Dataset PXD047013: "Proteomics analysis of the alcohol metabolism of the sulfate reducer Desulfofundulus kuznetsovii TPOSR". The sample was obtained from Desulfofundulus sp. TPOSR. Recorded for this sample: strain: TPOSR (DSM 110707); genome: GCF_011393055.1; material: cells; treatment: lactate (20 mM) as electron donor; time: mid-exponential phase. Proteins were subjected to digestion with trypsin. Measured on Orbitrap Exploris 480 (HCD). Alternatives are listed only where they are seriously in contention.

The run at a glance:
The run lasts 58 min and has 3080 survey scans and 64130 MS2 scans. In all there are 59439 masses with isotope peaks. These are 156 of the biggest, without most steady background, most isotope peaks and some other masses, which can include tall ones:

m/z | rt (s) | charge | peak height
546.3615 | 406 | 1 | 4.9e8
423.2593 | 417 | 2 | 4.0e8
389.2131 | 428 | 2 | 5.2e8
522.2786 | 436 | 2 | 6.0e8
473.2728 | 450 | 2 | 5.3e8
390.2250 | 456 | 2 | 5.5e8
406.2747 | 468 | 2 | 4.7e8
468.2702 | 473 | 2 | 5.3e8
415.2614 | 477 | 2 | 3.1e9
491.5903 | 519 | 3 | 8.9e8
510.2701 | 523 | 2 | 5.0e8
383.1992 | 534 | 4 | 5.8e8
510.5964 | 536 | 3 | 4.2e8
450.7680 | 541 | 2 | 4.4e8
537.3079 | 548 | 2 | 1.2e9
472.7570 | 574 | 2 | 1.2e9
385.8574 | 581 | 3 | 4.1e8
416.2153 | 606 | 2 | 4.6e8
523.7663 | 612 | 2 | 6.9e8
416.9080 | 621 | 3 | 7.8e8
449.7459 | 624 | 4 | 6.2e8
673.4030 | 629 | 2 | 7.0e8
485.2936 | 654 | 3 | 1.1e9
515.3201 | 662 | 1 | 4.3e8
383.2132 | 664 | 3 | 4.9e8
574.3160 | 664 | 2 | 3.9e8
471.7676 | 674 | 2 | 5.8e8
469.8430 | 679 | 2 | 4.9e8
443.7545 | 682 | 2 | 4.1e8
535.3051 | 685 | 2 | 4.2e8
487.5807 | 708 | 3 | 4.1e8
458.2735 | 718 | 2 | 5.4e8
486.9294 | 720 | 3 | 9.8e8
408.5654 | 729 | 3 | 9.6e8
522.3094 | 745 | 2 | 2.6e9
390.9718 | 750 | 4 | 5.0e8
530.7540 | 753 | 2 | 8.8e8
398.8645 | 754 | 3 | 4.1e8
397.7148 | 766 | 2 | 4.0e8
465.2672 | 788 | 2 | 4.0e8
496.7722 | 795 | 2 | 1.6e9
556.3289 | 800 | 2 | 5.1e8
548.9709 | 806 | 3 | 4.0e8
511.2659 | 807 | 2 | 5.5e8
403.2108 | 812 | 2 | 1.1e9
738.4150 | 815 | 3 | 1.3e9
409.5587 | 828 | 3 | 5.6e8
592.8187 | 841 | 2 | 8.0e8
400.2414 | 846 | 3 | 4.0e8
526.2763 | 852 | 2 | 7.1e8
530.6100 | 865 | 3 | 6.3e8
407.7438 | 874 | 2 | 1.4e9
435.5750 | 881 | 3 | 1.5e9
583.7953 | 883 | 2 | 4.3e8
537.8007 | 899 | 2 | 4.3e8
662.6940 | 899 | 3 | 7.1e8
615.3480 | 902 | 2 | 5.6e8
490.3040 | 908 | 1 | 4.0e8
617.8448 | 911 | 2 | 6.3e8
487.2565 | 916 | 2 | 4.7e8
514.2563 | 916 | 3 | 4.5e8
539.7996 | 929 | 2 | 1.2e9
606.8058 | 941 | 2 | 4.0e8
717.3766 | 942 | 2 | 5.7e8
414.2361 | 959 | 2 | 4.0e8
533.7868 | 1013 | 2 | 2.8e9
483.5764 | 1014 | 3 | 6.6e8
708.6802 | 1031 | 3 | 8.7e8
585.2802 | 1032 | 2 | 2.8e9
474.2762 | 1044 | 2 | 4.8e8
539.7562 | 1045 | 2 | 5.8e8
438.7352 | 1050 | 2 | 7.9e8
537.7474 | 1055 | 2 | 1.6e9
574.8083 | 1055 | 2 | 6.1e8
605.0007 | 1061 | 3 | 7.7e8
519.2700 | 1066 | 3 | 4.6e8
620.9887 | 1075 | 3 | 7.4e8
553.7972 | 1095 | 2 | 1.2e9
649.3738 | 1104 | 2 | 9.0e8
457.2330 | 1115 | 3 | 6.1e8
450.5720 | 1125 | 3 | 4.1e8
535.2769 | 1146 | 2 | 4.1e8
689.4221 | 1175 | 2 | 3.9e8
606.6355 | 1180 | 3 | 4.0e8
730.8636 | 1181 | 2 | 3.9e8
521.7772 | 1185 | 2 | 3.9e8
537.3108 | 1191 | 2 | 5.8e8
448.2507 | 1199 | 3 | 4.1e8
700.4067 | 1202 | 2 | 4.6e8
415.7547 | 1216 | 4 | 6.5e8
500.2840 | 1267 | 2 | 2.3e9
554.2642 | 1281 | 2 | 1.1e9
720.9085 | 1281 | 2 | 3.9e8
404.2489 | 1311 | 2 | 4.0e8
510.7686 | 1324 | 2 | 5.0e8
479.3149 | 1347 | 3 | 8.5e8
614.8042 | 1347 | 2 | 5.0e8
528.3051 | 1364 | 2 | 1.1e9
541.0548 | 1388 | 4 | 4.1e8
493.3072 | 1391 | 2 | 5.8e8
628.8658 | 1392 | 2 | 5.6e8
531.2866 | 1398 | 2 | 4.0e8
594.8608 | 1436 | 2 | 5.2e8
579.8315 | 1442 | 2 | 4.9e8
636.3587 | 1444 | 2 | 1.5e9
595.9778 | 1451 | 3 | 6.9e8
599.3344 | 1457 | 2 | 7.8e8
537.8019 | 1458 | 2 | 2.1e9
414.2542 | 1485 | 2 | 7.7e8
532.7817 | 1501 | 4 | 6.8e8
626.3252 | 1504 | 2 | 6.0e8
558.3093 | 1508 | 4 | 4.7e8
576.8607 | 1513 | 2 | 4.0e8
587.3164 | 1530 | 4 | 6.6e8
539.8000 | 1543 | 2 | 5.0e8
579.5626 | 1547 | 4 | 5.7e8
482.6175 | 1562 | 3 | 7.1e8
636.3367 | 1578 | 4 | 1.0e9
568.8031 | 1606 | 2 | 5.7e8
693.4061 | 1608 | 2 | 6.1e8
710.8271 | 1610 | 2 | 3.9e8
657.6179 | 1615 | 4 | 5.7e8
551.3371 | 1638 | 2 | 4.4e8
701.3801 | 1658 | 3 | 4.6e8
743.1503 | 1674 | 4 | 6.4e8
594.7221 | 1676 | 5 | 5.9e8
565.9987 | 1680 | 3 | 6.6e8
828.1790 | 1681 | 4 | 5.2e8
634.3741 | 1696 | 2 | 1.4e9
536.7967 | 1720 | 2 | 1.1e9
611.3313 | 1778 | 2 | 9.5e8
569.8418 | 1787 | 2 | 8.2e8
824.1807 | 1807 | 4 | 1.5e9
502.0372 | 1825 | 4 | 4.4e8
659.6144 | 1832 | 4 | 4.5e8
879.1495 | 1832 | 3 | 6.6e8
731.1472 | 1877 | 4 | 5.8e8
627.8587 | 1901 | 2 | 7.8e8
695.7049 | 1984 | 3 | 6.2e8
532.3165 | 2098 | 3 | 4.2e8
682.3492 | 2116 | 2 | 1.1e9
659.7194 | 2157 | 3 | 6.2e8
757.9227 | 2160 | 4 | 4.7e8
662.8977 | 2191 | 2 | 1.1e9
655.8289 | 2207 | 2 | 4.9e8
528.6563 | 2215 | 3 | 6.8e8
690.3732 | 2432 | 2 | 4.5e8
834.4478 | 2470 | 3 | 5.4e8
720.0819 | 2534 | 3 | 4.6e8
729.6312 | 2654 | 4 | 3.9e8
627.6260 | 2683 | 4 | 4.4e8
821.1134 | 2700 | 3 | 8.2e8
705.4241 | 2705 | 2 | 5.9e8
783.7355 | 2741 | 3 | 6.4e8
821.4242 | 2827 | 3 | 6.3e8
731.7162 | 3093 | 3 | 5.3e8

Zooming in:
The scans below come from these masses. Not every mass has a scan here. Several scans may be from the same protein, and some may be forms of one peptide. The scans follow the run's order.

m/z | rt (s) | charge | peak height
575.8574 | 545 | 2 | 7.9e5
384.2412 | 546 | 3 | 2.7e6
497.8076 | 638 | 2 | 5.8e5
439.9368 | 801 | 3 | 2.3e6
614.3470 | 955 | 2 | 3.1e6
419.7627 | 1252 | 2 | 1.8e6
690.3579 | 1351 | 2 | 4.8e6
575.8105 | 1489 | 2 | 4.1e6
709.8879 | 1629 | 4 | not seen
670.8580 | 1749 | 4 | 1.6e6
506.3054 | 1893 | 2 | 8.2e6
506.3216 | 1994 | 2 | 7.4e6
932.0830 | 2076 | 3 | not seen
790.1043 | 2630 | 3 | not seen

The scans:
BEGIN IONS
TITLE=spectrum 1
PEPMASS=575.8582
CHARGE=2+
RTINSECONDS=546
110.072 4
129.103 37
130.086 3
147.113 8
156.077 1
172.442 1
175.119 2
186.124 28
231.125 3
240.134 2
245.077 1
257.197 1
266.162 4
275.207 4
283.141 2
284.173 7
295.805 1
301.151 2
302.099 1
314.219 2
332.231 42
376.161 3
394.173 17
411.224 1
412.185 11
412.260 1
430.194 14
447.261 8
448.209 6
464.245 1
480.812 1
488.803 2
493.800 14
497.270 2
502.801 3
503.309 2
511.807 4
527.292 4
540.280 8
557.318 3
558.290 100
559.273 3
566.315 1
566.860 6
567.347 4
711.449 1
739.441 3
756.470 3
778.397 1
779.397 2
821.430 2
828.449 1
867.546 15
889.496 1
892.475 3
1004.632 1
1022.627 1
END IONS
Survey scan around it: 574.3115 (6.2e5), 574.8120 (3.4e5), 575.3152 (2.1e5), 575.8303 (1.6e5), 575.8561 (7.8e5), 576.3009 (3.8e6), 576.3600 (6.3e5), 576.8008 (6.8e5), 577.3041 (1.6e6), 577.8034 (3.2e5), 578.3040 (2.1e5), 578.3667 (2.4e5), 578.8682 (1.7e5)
Fragment matches: y1 = 147.11, y2 = 284.17, b4 = 412.26, b5 = 527.29, b7 = 739.44, b8 = 867.55, b9^2+ = 502.80, y1-H2O = 129.10, y1-NH3 = 130.09, y2-H2O = 266.16, y9-H2O^2+ = 488.80, b9-H2O^2+ = 493.80, a7 = 711.45, prec-H2O^2+ = 566.86, prec-NH3^2+ = 567.35, immonium H = 110.07
Interpretation: RVGVDVIKHK (confidence 99%)
From: Signal recognition particle receptor FtsY (ftsY, A0A1M6EKG7, Desulfofundulus thermosubterraneus)

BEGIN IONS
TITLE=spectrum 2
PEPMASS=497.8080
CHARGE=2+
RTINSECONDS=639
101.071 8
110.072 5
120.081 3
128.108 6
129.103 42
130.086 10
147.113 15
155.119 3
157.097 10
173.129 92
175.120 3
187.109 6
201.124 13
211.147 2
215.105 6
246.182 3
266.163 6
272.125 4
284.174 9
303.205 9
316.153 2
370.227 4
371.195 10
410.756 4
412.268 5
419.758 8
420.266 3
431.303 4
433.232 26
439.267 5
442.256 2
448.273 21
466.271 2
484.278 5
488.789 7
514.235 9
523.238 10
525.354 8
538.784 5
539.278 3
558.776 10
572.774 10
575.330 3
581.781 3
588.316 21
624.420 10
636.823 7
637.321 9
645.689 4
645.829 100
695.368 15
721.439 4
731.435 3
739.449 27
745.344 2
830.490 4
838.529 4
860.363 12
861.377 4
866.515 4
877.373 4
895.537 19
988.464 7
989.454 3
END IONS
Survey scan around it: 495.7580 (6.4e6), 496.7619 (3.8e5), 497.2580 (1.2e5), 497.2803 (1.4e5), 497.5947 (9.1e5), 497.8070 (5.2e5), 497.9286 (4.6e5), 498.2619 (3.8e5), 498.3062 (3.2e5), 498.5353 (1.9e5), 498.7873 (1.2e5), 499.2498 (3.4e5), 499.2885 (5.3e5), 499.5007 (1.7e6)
Against scan 1, the neutral mass is about 156.10 Da lighter. Recurring here: scan 1's y1 and y2. Moved by the same mass: that scan's b5 to 371.20 (b4 here).
Fragment matches: y1 = 147.11, y2 = 284.17, y3 = 412.27, y4 = 525.35, y5 = 624.42, y6 = 739.45, y6^2+ = 370.23, y7^2+ = 419.76, y8 = 895.54, y8^2+ = 448.27, b2 = 157.10, b4 = 371.20, y1-NH3 = 130.09, y2-H2O = 266.16, y6-H2O = 721.44, y7-H2O^2+ = 410.76, y8-H2O^2+ = 439.27, b8-H2O = 830.49, a2 = 129.10, GVD internal = 272.13, immonium H = 110.07
Interpretation: VGVDVIKHK (confidence 99%)
From: Signal recognition particle receptor FtsY (ftsY, A0A1M6EKG7, Desulfofundulus thermosubterraneus)

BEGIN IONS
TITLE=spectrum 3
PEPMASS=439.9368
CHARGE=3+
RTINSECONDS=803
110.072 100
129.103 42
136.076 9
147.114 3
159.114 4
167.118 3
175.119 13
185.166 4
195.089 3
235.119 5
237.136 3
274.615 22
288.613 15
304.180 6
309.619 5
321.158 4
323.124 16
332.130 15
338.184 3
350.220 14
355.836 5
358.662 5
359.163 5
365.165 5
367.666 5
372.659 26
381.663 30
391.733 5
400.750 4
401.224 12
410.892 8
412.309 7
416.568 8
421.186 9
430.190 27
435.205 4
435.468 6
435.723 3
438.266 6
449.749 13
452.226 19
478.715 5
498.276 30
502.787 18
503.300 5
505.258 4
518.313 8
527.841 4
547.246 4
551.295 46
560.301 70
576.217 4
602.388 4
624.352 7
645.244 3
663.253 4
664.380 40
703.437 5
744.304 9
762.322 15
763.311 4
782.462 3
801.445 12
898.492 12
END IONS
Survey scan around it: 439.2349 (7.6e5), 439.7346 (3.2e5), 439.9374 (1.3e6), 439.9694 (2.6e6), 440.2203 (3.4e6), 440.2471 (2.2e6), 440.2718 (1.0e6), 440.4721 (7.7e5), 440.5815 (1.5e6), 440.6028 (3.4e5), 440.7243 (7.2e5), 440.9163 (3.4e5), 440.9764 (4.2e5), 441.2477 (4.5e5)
Fragment matches: y1 = 147.11, y5 = 602.39, y6 = 703.44, y7^2+ = 400.75, b2 = 237.14, b3 = 350.22, b5 = 518.31, y1-H2O = 129.10, immonium H = 110.07
Interpretation: HVIPAPTVEVKK (confidence 99%)
From: Uncharacterized conserved protein YloU, alkaline shock protein (Asp23) family (SAMN02745219_00945, A0A1M6DKB0, Desulfofundulus thermosubterraneus)
Another precursor seems to contribute: HGEDHSVPPHLVNYR, charge 4, m/z 439.97; its peaks: y1 = 175.12, b2 = 195.09, y2 = 338.18, y3 = 452.23, y4 = 551.30, b5 = 576.22, b6 = 663.25, y5 = 664.38, b7 = 762.32, y6 = 801.45, y7 = 898.49

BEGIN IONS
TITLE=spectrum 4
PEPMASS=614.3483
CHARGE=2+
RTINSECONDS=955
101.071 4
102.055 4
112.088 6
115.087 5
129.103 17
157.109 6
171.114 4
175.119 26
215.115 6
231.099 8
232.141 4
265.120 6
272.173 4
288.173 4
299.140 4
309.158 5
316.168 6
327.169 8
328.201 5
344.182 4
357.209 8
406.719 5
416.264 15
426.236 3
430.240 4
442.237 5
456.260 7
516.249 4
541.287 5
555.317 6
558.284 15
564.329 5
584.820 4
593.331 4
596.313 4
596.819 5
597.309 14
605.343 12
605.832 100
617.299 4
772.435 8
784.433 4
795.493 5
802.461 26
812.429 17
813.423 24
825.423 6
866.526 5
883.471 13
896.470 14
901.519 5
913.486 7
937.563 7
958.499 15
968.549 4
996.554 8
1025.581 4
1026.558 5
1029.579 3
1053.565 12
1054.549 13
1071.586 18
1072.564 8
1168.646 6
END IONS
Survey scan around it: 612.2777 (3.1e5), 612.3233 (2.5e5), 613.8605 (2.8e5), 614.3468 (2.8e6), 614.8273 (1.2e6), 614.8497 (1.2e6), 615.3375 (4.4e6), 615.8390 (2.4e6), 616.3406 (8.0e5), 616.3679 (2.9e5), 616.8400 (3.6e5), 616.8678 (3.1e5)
Fragment matches: y1 = 175.12, y2 = 232.14, y4 = 416.26, y7 = 772.44, y9 = 958.50, y10 = 1071.59, b4 = 456.26, b7 = 812.43, b7^2+ = 406.72, b8 = 883.47, b8^2+ = 442.24, b9 = 996.55, b10 = 1053.57, y1-H2O = 157.11, y2-NH3 = 215.12, y3-NH3 = 328.20, y10-NH3 = 1054.55, a7 = 784.43, a10 = 1025.58, prec-H2O^2+ = 605.34, prec-NH3^2+ = 605.83, LG internal = 171.11, immonium Q = 101.07, immonium E = 102.06, immonium R-NH3 = 112.09
Interpretation: RLGEVQEAIGR (confidence 99%)
From: MoxR-like ATPase (SAMN02745219_00196, A0A1M6ALU6, Desulfofundulus thermosubterraneus)

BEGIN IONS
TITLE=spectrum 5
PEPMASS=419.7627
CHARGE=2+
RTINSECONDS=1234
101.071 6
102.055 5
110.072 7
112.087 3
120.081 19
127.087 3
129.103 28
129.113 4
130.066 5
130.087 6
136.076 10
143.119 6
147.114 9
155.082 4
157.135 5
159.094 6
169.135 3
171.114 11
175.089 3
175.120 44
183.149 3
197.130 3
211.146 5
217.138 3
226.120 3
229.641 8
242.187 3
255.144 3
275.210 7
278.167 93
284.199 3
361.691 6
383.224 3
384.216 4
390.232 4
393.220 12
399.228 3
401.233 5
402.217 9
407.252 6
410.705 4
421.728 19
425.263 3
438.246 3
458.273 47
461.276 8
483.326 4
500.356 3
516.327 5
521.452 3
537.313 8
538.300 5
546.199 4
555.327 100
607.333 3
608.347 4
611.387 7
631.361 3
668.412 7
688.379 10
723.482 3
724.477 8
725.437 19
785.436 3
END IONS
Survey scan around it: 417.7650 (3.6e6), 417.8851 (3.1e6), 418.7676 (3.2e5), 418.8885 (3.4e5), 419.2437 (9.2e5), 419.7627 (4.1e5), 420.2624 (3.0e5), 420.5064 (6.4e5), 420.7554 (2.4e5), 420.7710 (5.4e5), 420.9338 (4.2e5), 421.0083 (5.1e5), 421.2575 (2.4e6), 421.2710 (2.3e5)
Fragment matches: y1 = 175.12, y4 = 458.27, y4^2+ = 229.64, y5 = 555.33, y5^2+ = 278.17, y6 = 668.41, y7 = 725.44, b2 = 171.11, b3 = 284.20, y5-H2O = 537.31, y5-NH3 = 538.30, a2 = 143.12, PV-CO internal = 169.14, LP-CO internal = 183.15, PV internal = 197.13, LP internal = 211.15, immonium R-NH3 = 112.09, immonium R = 129.11
Interpretation: LGLPPVSR (confidence 80%)
From: Uncharacterized conserved protein YloU, alkaline shock protein (Asp23) family (SAMN02745219_00945, A0A1M6DKB0, Desulfofundulus thermosubterraneus), if the peptide is right

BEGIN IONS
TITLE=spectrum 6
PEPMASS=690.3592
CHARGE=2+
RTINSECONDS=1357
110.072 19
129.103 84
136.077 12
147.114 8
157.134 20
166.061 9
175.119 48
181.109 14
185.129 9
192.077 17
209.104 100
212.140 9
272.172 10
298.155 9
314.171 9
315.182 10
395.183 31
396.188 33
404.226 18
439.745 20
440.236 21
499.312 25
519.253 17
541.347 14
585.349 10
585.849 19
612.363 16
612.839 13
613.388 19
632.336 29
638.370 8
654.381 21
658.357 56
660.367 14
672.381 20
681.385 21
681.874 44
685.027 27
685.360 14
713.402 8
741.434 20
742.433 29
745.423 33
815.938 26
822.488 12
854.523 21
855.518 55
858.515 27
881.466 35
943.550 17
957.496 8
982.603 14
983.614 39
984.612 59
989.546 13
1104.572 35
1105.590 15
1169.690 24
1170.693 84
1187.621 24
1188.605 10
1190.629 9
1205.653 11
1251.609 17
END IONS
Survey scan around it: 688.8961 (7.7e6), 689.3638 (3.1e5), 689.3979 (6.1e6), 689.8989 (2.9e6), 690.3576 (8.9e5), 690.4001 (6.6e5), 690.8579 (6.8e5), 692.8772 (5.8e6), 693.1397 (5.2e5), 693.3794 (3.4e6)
Fragment matches: nothing assigned
Interpretation: no reliable match

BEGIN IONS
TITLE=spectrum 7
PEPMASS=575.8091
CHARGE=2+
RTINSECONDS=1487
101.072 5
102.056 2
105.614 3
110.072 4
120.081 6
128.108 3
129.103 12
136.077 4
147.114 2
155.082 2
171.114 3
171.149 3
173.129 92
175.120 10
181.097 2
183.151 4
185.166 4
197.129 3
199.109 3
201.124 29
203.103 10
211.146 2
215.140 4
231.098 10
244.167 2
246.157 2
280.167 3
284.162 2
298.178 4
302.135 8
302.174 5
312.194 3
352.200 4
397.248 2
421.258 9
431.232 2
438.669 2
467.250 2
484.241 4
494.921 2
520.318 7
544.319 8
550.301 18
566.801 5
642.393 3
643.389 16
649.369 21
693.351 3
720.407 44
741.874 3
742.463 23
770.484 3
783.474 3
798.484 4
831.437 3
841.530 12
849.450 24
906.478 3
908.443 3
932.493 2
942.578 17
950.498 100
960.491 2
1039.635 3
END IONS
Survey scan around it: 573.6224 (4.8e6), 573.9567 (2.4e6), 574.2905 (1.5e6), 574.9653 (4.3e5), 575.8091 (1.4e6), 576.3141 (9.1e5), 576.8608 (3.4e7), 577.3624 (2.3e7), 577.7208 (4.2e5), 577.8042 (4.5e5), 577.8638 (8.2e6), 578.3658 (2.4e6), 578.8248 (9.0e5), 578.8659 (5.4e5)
Fragment matches: y1 = 175.12, y3 = 421.26, y4 = 550.30, y5 = 649.37, y6 = 720.41, y7 = 849.45, y8 = 950.50, b2 = 201.12, b3 = 302.17, y7-H2O = 831.44, y8-H2O = 932.49, b3-H2O = 284.16, b5-H2O = 484.24, a2 = 173.13, prec-H2O^2+ = 566.80, AV internal = 171.11, TE-CO internal = 203.10, TE internal = 231.10, TEA internal = 302.14, immonium E = 102.06, immonium F = 120.08
Interpretation: TVTEAVEFVR (confidence 99%)
From: Triosephosphate isomerase (tpiA, A0A1M6C4Q7, Desulfofundulus thermosubterraneus)

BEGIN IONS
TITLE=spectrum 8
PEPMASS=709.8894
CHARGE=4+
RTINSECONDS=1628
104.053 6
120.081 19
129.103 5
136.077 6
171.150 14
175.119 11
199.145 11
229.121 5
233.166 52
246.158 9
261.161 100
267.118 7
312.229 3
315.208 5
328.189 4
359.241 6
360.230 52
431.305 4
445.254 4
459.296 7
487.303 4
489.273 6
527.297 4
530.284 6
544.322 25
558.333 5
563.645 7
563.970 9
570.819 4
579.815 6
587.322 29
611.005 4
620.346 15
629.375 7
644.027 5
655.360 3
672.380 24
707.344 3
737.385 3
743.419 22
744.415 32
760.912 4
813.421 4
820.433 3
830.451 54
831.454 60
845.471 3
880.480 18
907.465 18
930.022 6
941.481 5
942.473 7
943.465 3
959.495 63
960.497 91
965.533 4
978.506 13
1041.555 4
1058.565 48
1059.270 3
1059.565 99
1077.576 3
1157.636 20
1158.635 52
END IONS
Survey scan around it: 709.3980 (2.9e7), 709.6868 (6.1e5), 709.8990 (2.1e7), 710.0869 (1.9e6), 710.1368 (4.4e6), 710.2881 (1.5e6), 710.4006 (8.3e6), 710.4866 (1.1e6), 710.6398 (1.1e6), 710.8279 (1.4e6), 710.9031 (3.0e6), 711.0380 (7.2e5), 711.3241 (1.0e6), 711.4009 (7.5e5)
Fragment matches: y1 = 175.12, y2 = 246.16, y4 = 445.25, y5 = 558.33, y6 = 629.38, y8 = 907.47, y9 = 978.51, y10 = 1077.58, b5 = 527.30, b14^2+ = 760.91, b16^3+ = 563.65, b17^2+ = 880.48, b17^3+ = 587.32, b18^2+ = 930.02, b18^3+ = 620.35, b19^2+ = 965.53, b19^3+ = 644.03, y9-H2O = 960.50, y10-H2O = 1059.57, y10-H2O^2+ = 530.28, b2-NH3^2+ = 120.08, DVI internal = 328.19, immonium Y = 136.08
Interpretation: RVGVDVIKHKEGSDPAAVAYDALQAAR (confidence 90%)
From: Signal recognition particle receptor FtsY (ftsY, A0A1M6EKG7, Desulfofundulus thermosubterraneus)

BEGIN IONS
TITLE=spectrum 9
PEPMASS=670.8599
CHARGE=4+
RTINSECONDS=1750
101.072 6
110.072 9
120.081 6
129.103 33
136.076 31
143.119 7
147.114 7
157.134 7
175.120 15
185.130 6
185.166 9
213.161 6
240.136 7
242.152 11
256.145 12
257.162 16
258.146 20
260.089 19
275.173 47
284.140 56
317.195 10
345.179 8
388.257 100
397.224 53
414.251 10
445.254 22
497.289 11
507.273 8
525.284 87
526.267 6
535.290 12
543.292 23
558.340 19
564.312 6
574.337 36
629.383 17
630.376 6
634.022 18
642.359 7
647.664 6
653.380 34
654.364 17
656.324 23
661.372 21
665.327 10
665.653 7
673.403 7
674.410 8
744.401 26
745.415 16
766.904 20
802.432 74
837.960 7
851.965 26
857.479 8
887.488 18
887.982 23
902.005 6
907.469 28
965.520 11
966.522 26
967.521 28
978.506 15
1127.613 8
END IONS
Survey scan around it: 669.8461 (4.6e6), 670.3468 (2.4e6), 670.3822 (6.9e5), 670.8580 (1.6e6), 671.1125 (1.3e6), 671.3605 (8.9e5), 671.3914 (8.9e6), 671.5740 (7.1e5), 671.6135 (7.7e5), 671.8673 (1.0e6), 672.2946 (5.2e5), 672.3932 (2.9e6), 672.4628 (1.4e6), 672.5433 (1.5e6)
Against scan 8, this peptide measures about 156.12 Da lighter. Recurring here: scan 8's y1, y4, y5, y6, y8 and y9. Moved by the same mass, divided by the ion's charge: that scan's b17^2+ to 802.43 (b16^2+ here), b17^3+ to 535.29 (b16^3+ here), b18^2+ to 851.97 (b17^2+ here), b19^2+ to 887.49 (b18^2+ here).
Fragment matches: y1 = 175.12, y3 = 317.20, y4 = 445.25, y5 = 558.34, y6 = 629.38, y7 = 744.40, y8 = 907.47, y9 = 978.51, b15^2+ = 766.90, b16^2+ = 802.43, b16^3+ = 535.29, b17^2+ = 851.97, b18^2+ = 887.49, a2 = 129.10, PAA internal = 240.14, AAV internal = 242.15, GSD internal = 260.09, immonium Q = 101.07, immonium H = 110.07, immonium Y = 136.08, b18^2+ isotope = 887.98
Interpretation: VGVDVIKHKEGSDPAAVAYDALQAAR (confidence 90%)
From: Signal recognition particle receptor FtsY (ftsY, A0A1M6EKG7, Desulfofundulus thermosubterraneus)

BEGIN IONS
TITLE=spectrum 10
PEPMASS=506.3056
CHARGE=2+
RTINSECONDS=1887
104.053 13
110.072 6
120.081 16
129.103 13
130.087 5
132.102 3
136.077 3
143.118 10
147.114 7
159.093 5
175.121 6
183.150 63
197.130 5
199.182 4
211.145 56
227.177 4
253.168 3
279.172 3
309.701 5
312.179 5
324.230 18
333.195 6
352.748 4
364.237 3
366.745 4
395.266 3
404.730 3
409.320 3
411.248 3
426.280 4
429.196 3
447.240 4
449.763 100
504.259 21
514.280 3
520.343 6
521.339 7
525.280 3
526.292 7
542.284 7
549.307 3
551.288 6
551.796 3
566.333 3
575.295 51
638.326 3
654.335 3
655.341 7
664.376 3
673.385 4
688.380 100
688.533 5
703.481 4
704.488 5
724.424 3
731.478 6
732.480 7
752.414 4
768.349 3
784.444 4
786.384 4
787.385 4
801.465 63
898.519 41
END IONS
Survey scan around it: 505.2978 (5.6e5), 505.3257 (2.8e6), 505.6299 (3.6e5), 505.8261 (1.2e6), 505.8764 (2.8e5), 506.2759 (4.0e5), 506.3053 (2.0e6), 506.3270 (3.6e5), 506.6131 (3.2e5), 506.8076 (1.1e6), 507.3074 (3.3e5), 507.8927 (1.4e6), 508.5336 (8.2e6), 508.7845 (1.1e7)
Fragment matches: y1 = 147.11, y2 = 333.20, y3 = 447.24, y4 = 504.26, y5 = 575.30, y6 = 688.38, y7 = 801.47, y8 = 898.52, y8^2+ = 449.76, b2 = 211.15, b3 = 324.23, y1-H2O = 129.10, y1-NH3 = 130.09, y7-NH3 = 784.44, a2 = 183.15, LL-CO internal = 199.18, LL internal = 227.18, PLLA internal = 395.27, PLLAGN internal = 566.33, immonium W = 159.09
Interpretation: IPLLAGNWK (confidence 99%)
From: Triosephosphate isomerase (tpiA, A0A1M6C4Q7, Desulfofundulus thermosubterraneus)

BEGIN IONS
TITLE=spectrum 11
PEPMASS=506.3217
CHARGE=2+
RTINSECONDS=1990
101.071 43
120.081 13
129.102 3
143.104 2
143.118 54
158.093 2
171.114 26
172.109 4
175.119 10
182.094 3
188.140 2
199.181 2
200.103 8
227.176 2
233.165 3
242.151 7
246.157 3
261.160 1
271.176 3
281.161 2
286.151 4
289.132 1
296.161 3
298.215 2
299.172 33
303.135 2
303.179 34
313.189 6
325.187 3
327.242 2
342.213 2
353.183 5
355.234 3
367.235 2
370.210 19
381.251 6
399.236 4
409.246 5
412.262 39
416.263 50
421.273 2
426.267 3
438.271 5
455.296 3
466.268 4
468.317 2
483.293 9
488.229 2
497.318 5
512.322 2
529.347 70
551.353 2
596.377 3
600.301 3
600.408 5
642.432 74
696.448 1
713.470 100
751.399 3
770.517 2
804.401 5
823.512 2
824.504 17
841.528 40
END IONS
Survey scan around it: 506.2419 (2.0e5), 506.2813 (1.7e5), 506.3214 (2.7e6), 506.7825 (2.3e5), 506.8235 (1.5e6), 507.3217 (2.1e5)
Fragment matches: y1 = 175.12, y2 = 246.16, y3 = 303.18, y4 = 416.26, y5 = 529.35, y6 = 642.43, y7 = 713.47, y8 = 841.53, b2 = 171.11, b3 = 299.17, b4 = 370.21, b5 = 483.29, b6 = 596.38, y1-NH3 = 158.09, y3-NH3 = 286.15, y4-NH3 = 399.24, y5-NH3 = 512.32, y7-NH3 = 696.45, y8-NH3 = 824.50, b3-H2O = 281.16, b4-NH3 = 353.18, b5-NH3 = 466.27, a2 = 143.12, a3 = 271.18, a4 = 342.21, a5 = 455.30, prec-H2O^2+ = 497.32, QA-CO internal = 172.11, LI-CO internal = 199.18, QA internal = 200.10, LI internal = 227.18, LQ internal = 242.15, ALI internal = 298.22, LQA internal = 313.19, ILGA internal = 355.23, immonium Q = 101.07
Interpretation: GLQALILGAR (confidence 99%)
From: MoxR-like ATPase (SAMN02745219_00196, A0A1M6ALU6, Desulfofundulus thermosubterraneus)

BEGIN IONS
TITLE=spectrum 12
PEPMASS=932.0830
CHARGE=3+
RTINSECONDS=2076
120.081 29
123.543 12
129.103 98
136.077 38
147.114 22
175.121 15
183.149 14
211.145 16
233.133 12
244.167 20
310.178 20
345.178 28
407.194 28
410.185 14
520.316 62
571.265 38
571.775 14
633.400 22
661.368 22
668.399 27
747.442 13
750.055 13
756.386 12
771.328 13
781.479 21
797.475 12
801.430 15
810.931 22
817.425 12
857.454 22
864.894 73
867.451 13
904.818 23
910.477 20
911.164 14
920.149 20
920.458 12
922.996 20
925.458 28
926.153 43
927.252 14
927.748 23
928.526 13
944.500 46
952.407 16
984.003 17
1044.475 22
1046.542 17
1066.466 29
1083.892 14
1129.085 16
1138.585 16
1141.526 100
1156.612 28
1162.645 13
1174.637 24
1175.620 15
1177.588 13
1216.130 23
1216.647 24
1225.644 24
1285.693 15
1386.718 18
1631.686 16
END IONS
Fragment matches: nothing assigned
Interpretation: no peptide assigned

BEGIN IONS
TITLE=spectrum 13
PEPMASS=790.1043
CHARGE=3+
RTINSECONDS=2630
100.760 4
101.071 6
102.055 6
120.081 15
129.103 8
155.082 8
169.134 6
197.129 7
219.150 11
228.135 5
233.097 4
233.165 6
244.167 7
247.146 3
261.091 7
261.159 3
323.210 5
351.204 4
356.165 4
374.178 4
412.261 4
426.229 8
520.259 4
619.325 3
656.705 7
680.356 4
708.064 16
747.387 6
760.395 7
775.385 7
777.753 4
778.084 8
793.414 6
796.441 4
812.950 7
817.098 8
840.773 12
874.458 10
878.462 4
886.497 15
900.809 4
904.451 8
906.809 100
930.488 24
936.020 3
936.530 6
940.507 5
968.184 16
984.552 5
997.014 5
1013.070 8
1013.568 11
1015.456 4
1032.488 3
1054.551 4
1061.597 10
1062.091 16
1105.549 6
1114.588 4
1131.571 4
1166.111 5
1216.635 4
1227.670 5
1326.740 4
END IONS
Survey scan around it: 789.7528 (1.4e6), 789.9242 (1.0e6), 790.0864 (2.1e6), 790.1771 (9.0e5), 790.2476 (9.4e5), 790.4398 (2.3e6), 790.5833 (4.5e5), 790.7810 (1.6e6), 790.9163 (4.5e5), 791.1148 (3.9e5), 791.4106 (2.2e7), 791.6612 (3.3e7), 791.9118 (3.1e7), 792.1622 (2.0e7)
Fragment matches: y2 = 244.17, y10 = 1114.59, y11 = 1227.67, y12 = 1326.74, y15^2+ = 812.95, y16^2+ = 886.50, y17^2+ = 936.02, y18^2+ = 984.55, y19^2+ = 1013.07, y20^2+ = 1061.60, y20^3+ = 708.06, b2 = 247.15, y1-H2O = 129.10, b20-NH3^2+ = 1054.55, a2 = 219.15, immonium E = 102.06, immonium F = 120.08, y17^2+ isotope = 936.53, y19^2+ isotope = 1013.57, y20^2+ isotope = 1062.09
Interpretation: FVPGPVFANIVLADEINRATPK (confidence 90%)
From: MoxR-like ATPase (SAMN02745219_00196, A0A1M6ALU6, Desulfofundulus thermosubterraneus)

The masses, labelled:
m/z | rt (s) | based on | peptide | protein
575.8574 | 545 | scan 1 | RVGVDVIKHK | ftsY
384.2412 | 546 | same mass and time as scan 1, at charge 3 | RVGVDVIKHK | ftsY
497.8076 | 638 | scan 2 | VGVDVIKHK | ftsY
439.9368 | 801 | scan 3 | HVIPAPTVEVKK | Uncharacterized conserved protein YloU, alkaline shock protein (Asp23) family (A0A1M6DKB0)
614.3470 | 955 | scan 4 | RLGEVQEAIGR | MoxR-like ATPase (A0A1M6ALU6)
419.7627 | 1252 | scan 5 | LGLPPVSR (uncertain) | Uncharacterized conserved protein YloU, alkaline shock protein (Asp23) family (A0A1M6DKB0), if the peptide is right
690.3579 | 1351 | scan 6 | no label | -
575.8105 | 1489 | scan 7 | TVTEAVEFVR | tpiA
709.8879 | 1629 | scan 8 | RVGVDVIKHKEGSDPAAVAYDALQAAR | ftsY
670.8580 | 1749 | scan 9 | VGVDVIKHKEGSDPAAVAYDALQAAR | ftsY
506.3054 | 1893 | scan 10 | IPLLAGNWK | tpiA
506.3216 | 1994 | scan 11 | GLQALILGAR | MoxR-like ATPase (A0A1M6ALU6)
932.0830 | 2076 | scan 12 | no label | -
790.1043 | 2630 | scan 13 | FVPGPVFANIVLADEINRATPK | MoxR-like ATPase (A0A1M6ALU6)

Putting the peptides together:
- Scans 1, 2, 8 and 9: 4 peptides of Signal recognition particle receptor FtsY (ftsY, A0A1M6EKG7, Desulfofundulus thermosubterraneus). These scans cover residues 154-180 of its 303 residues.
- Scans 4, 11 and 13: 3 peptides of MoxR-like ATPase (SAMN02745219_00196, A0A1M6ALU6, Desulfofundulus thermosubterraneus). These scans cover residues 38-48, 126-147 and 287-296 of its 352 residues.
- Scans 7 and 10: 2 peptides of Triosephosphate isomerase (tpiA, A0A1M6C4Q7, Desulfofundulus thermosubterraneus). These scans cover residues 3-11 and 15-24 of its 253 residues.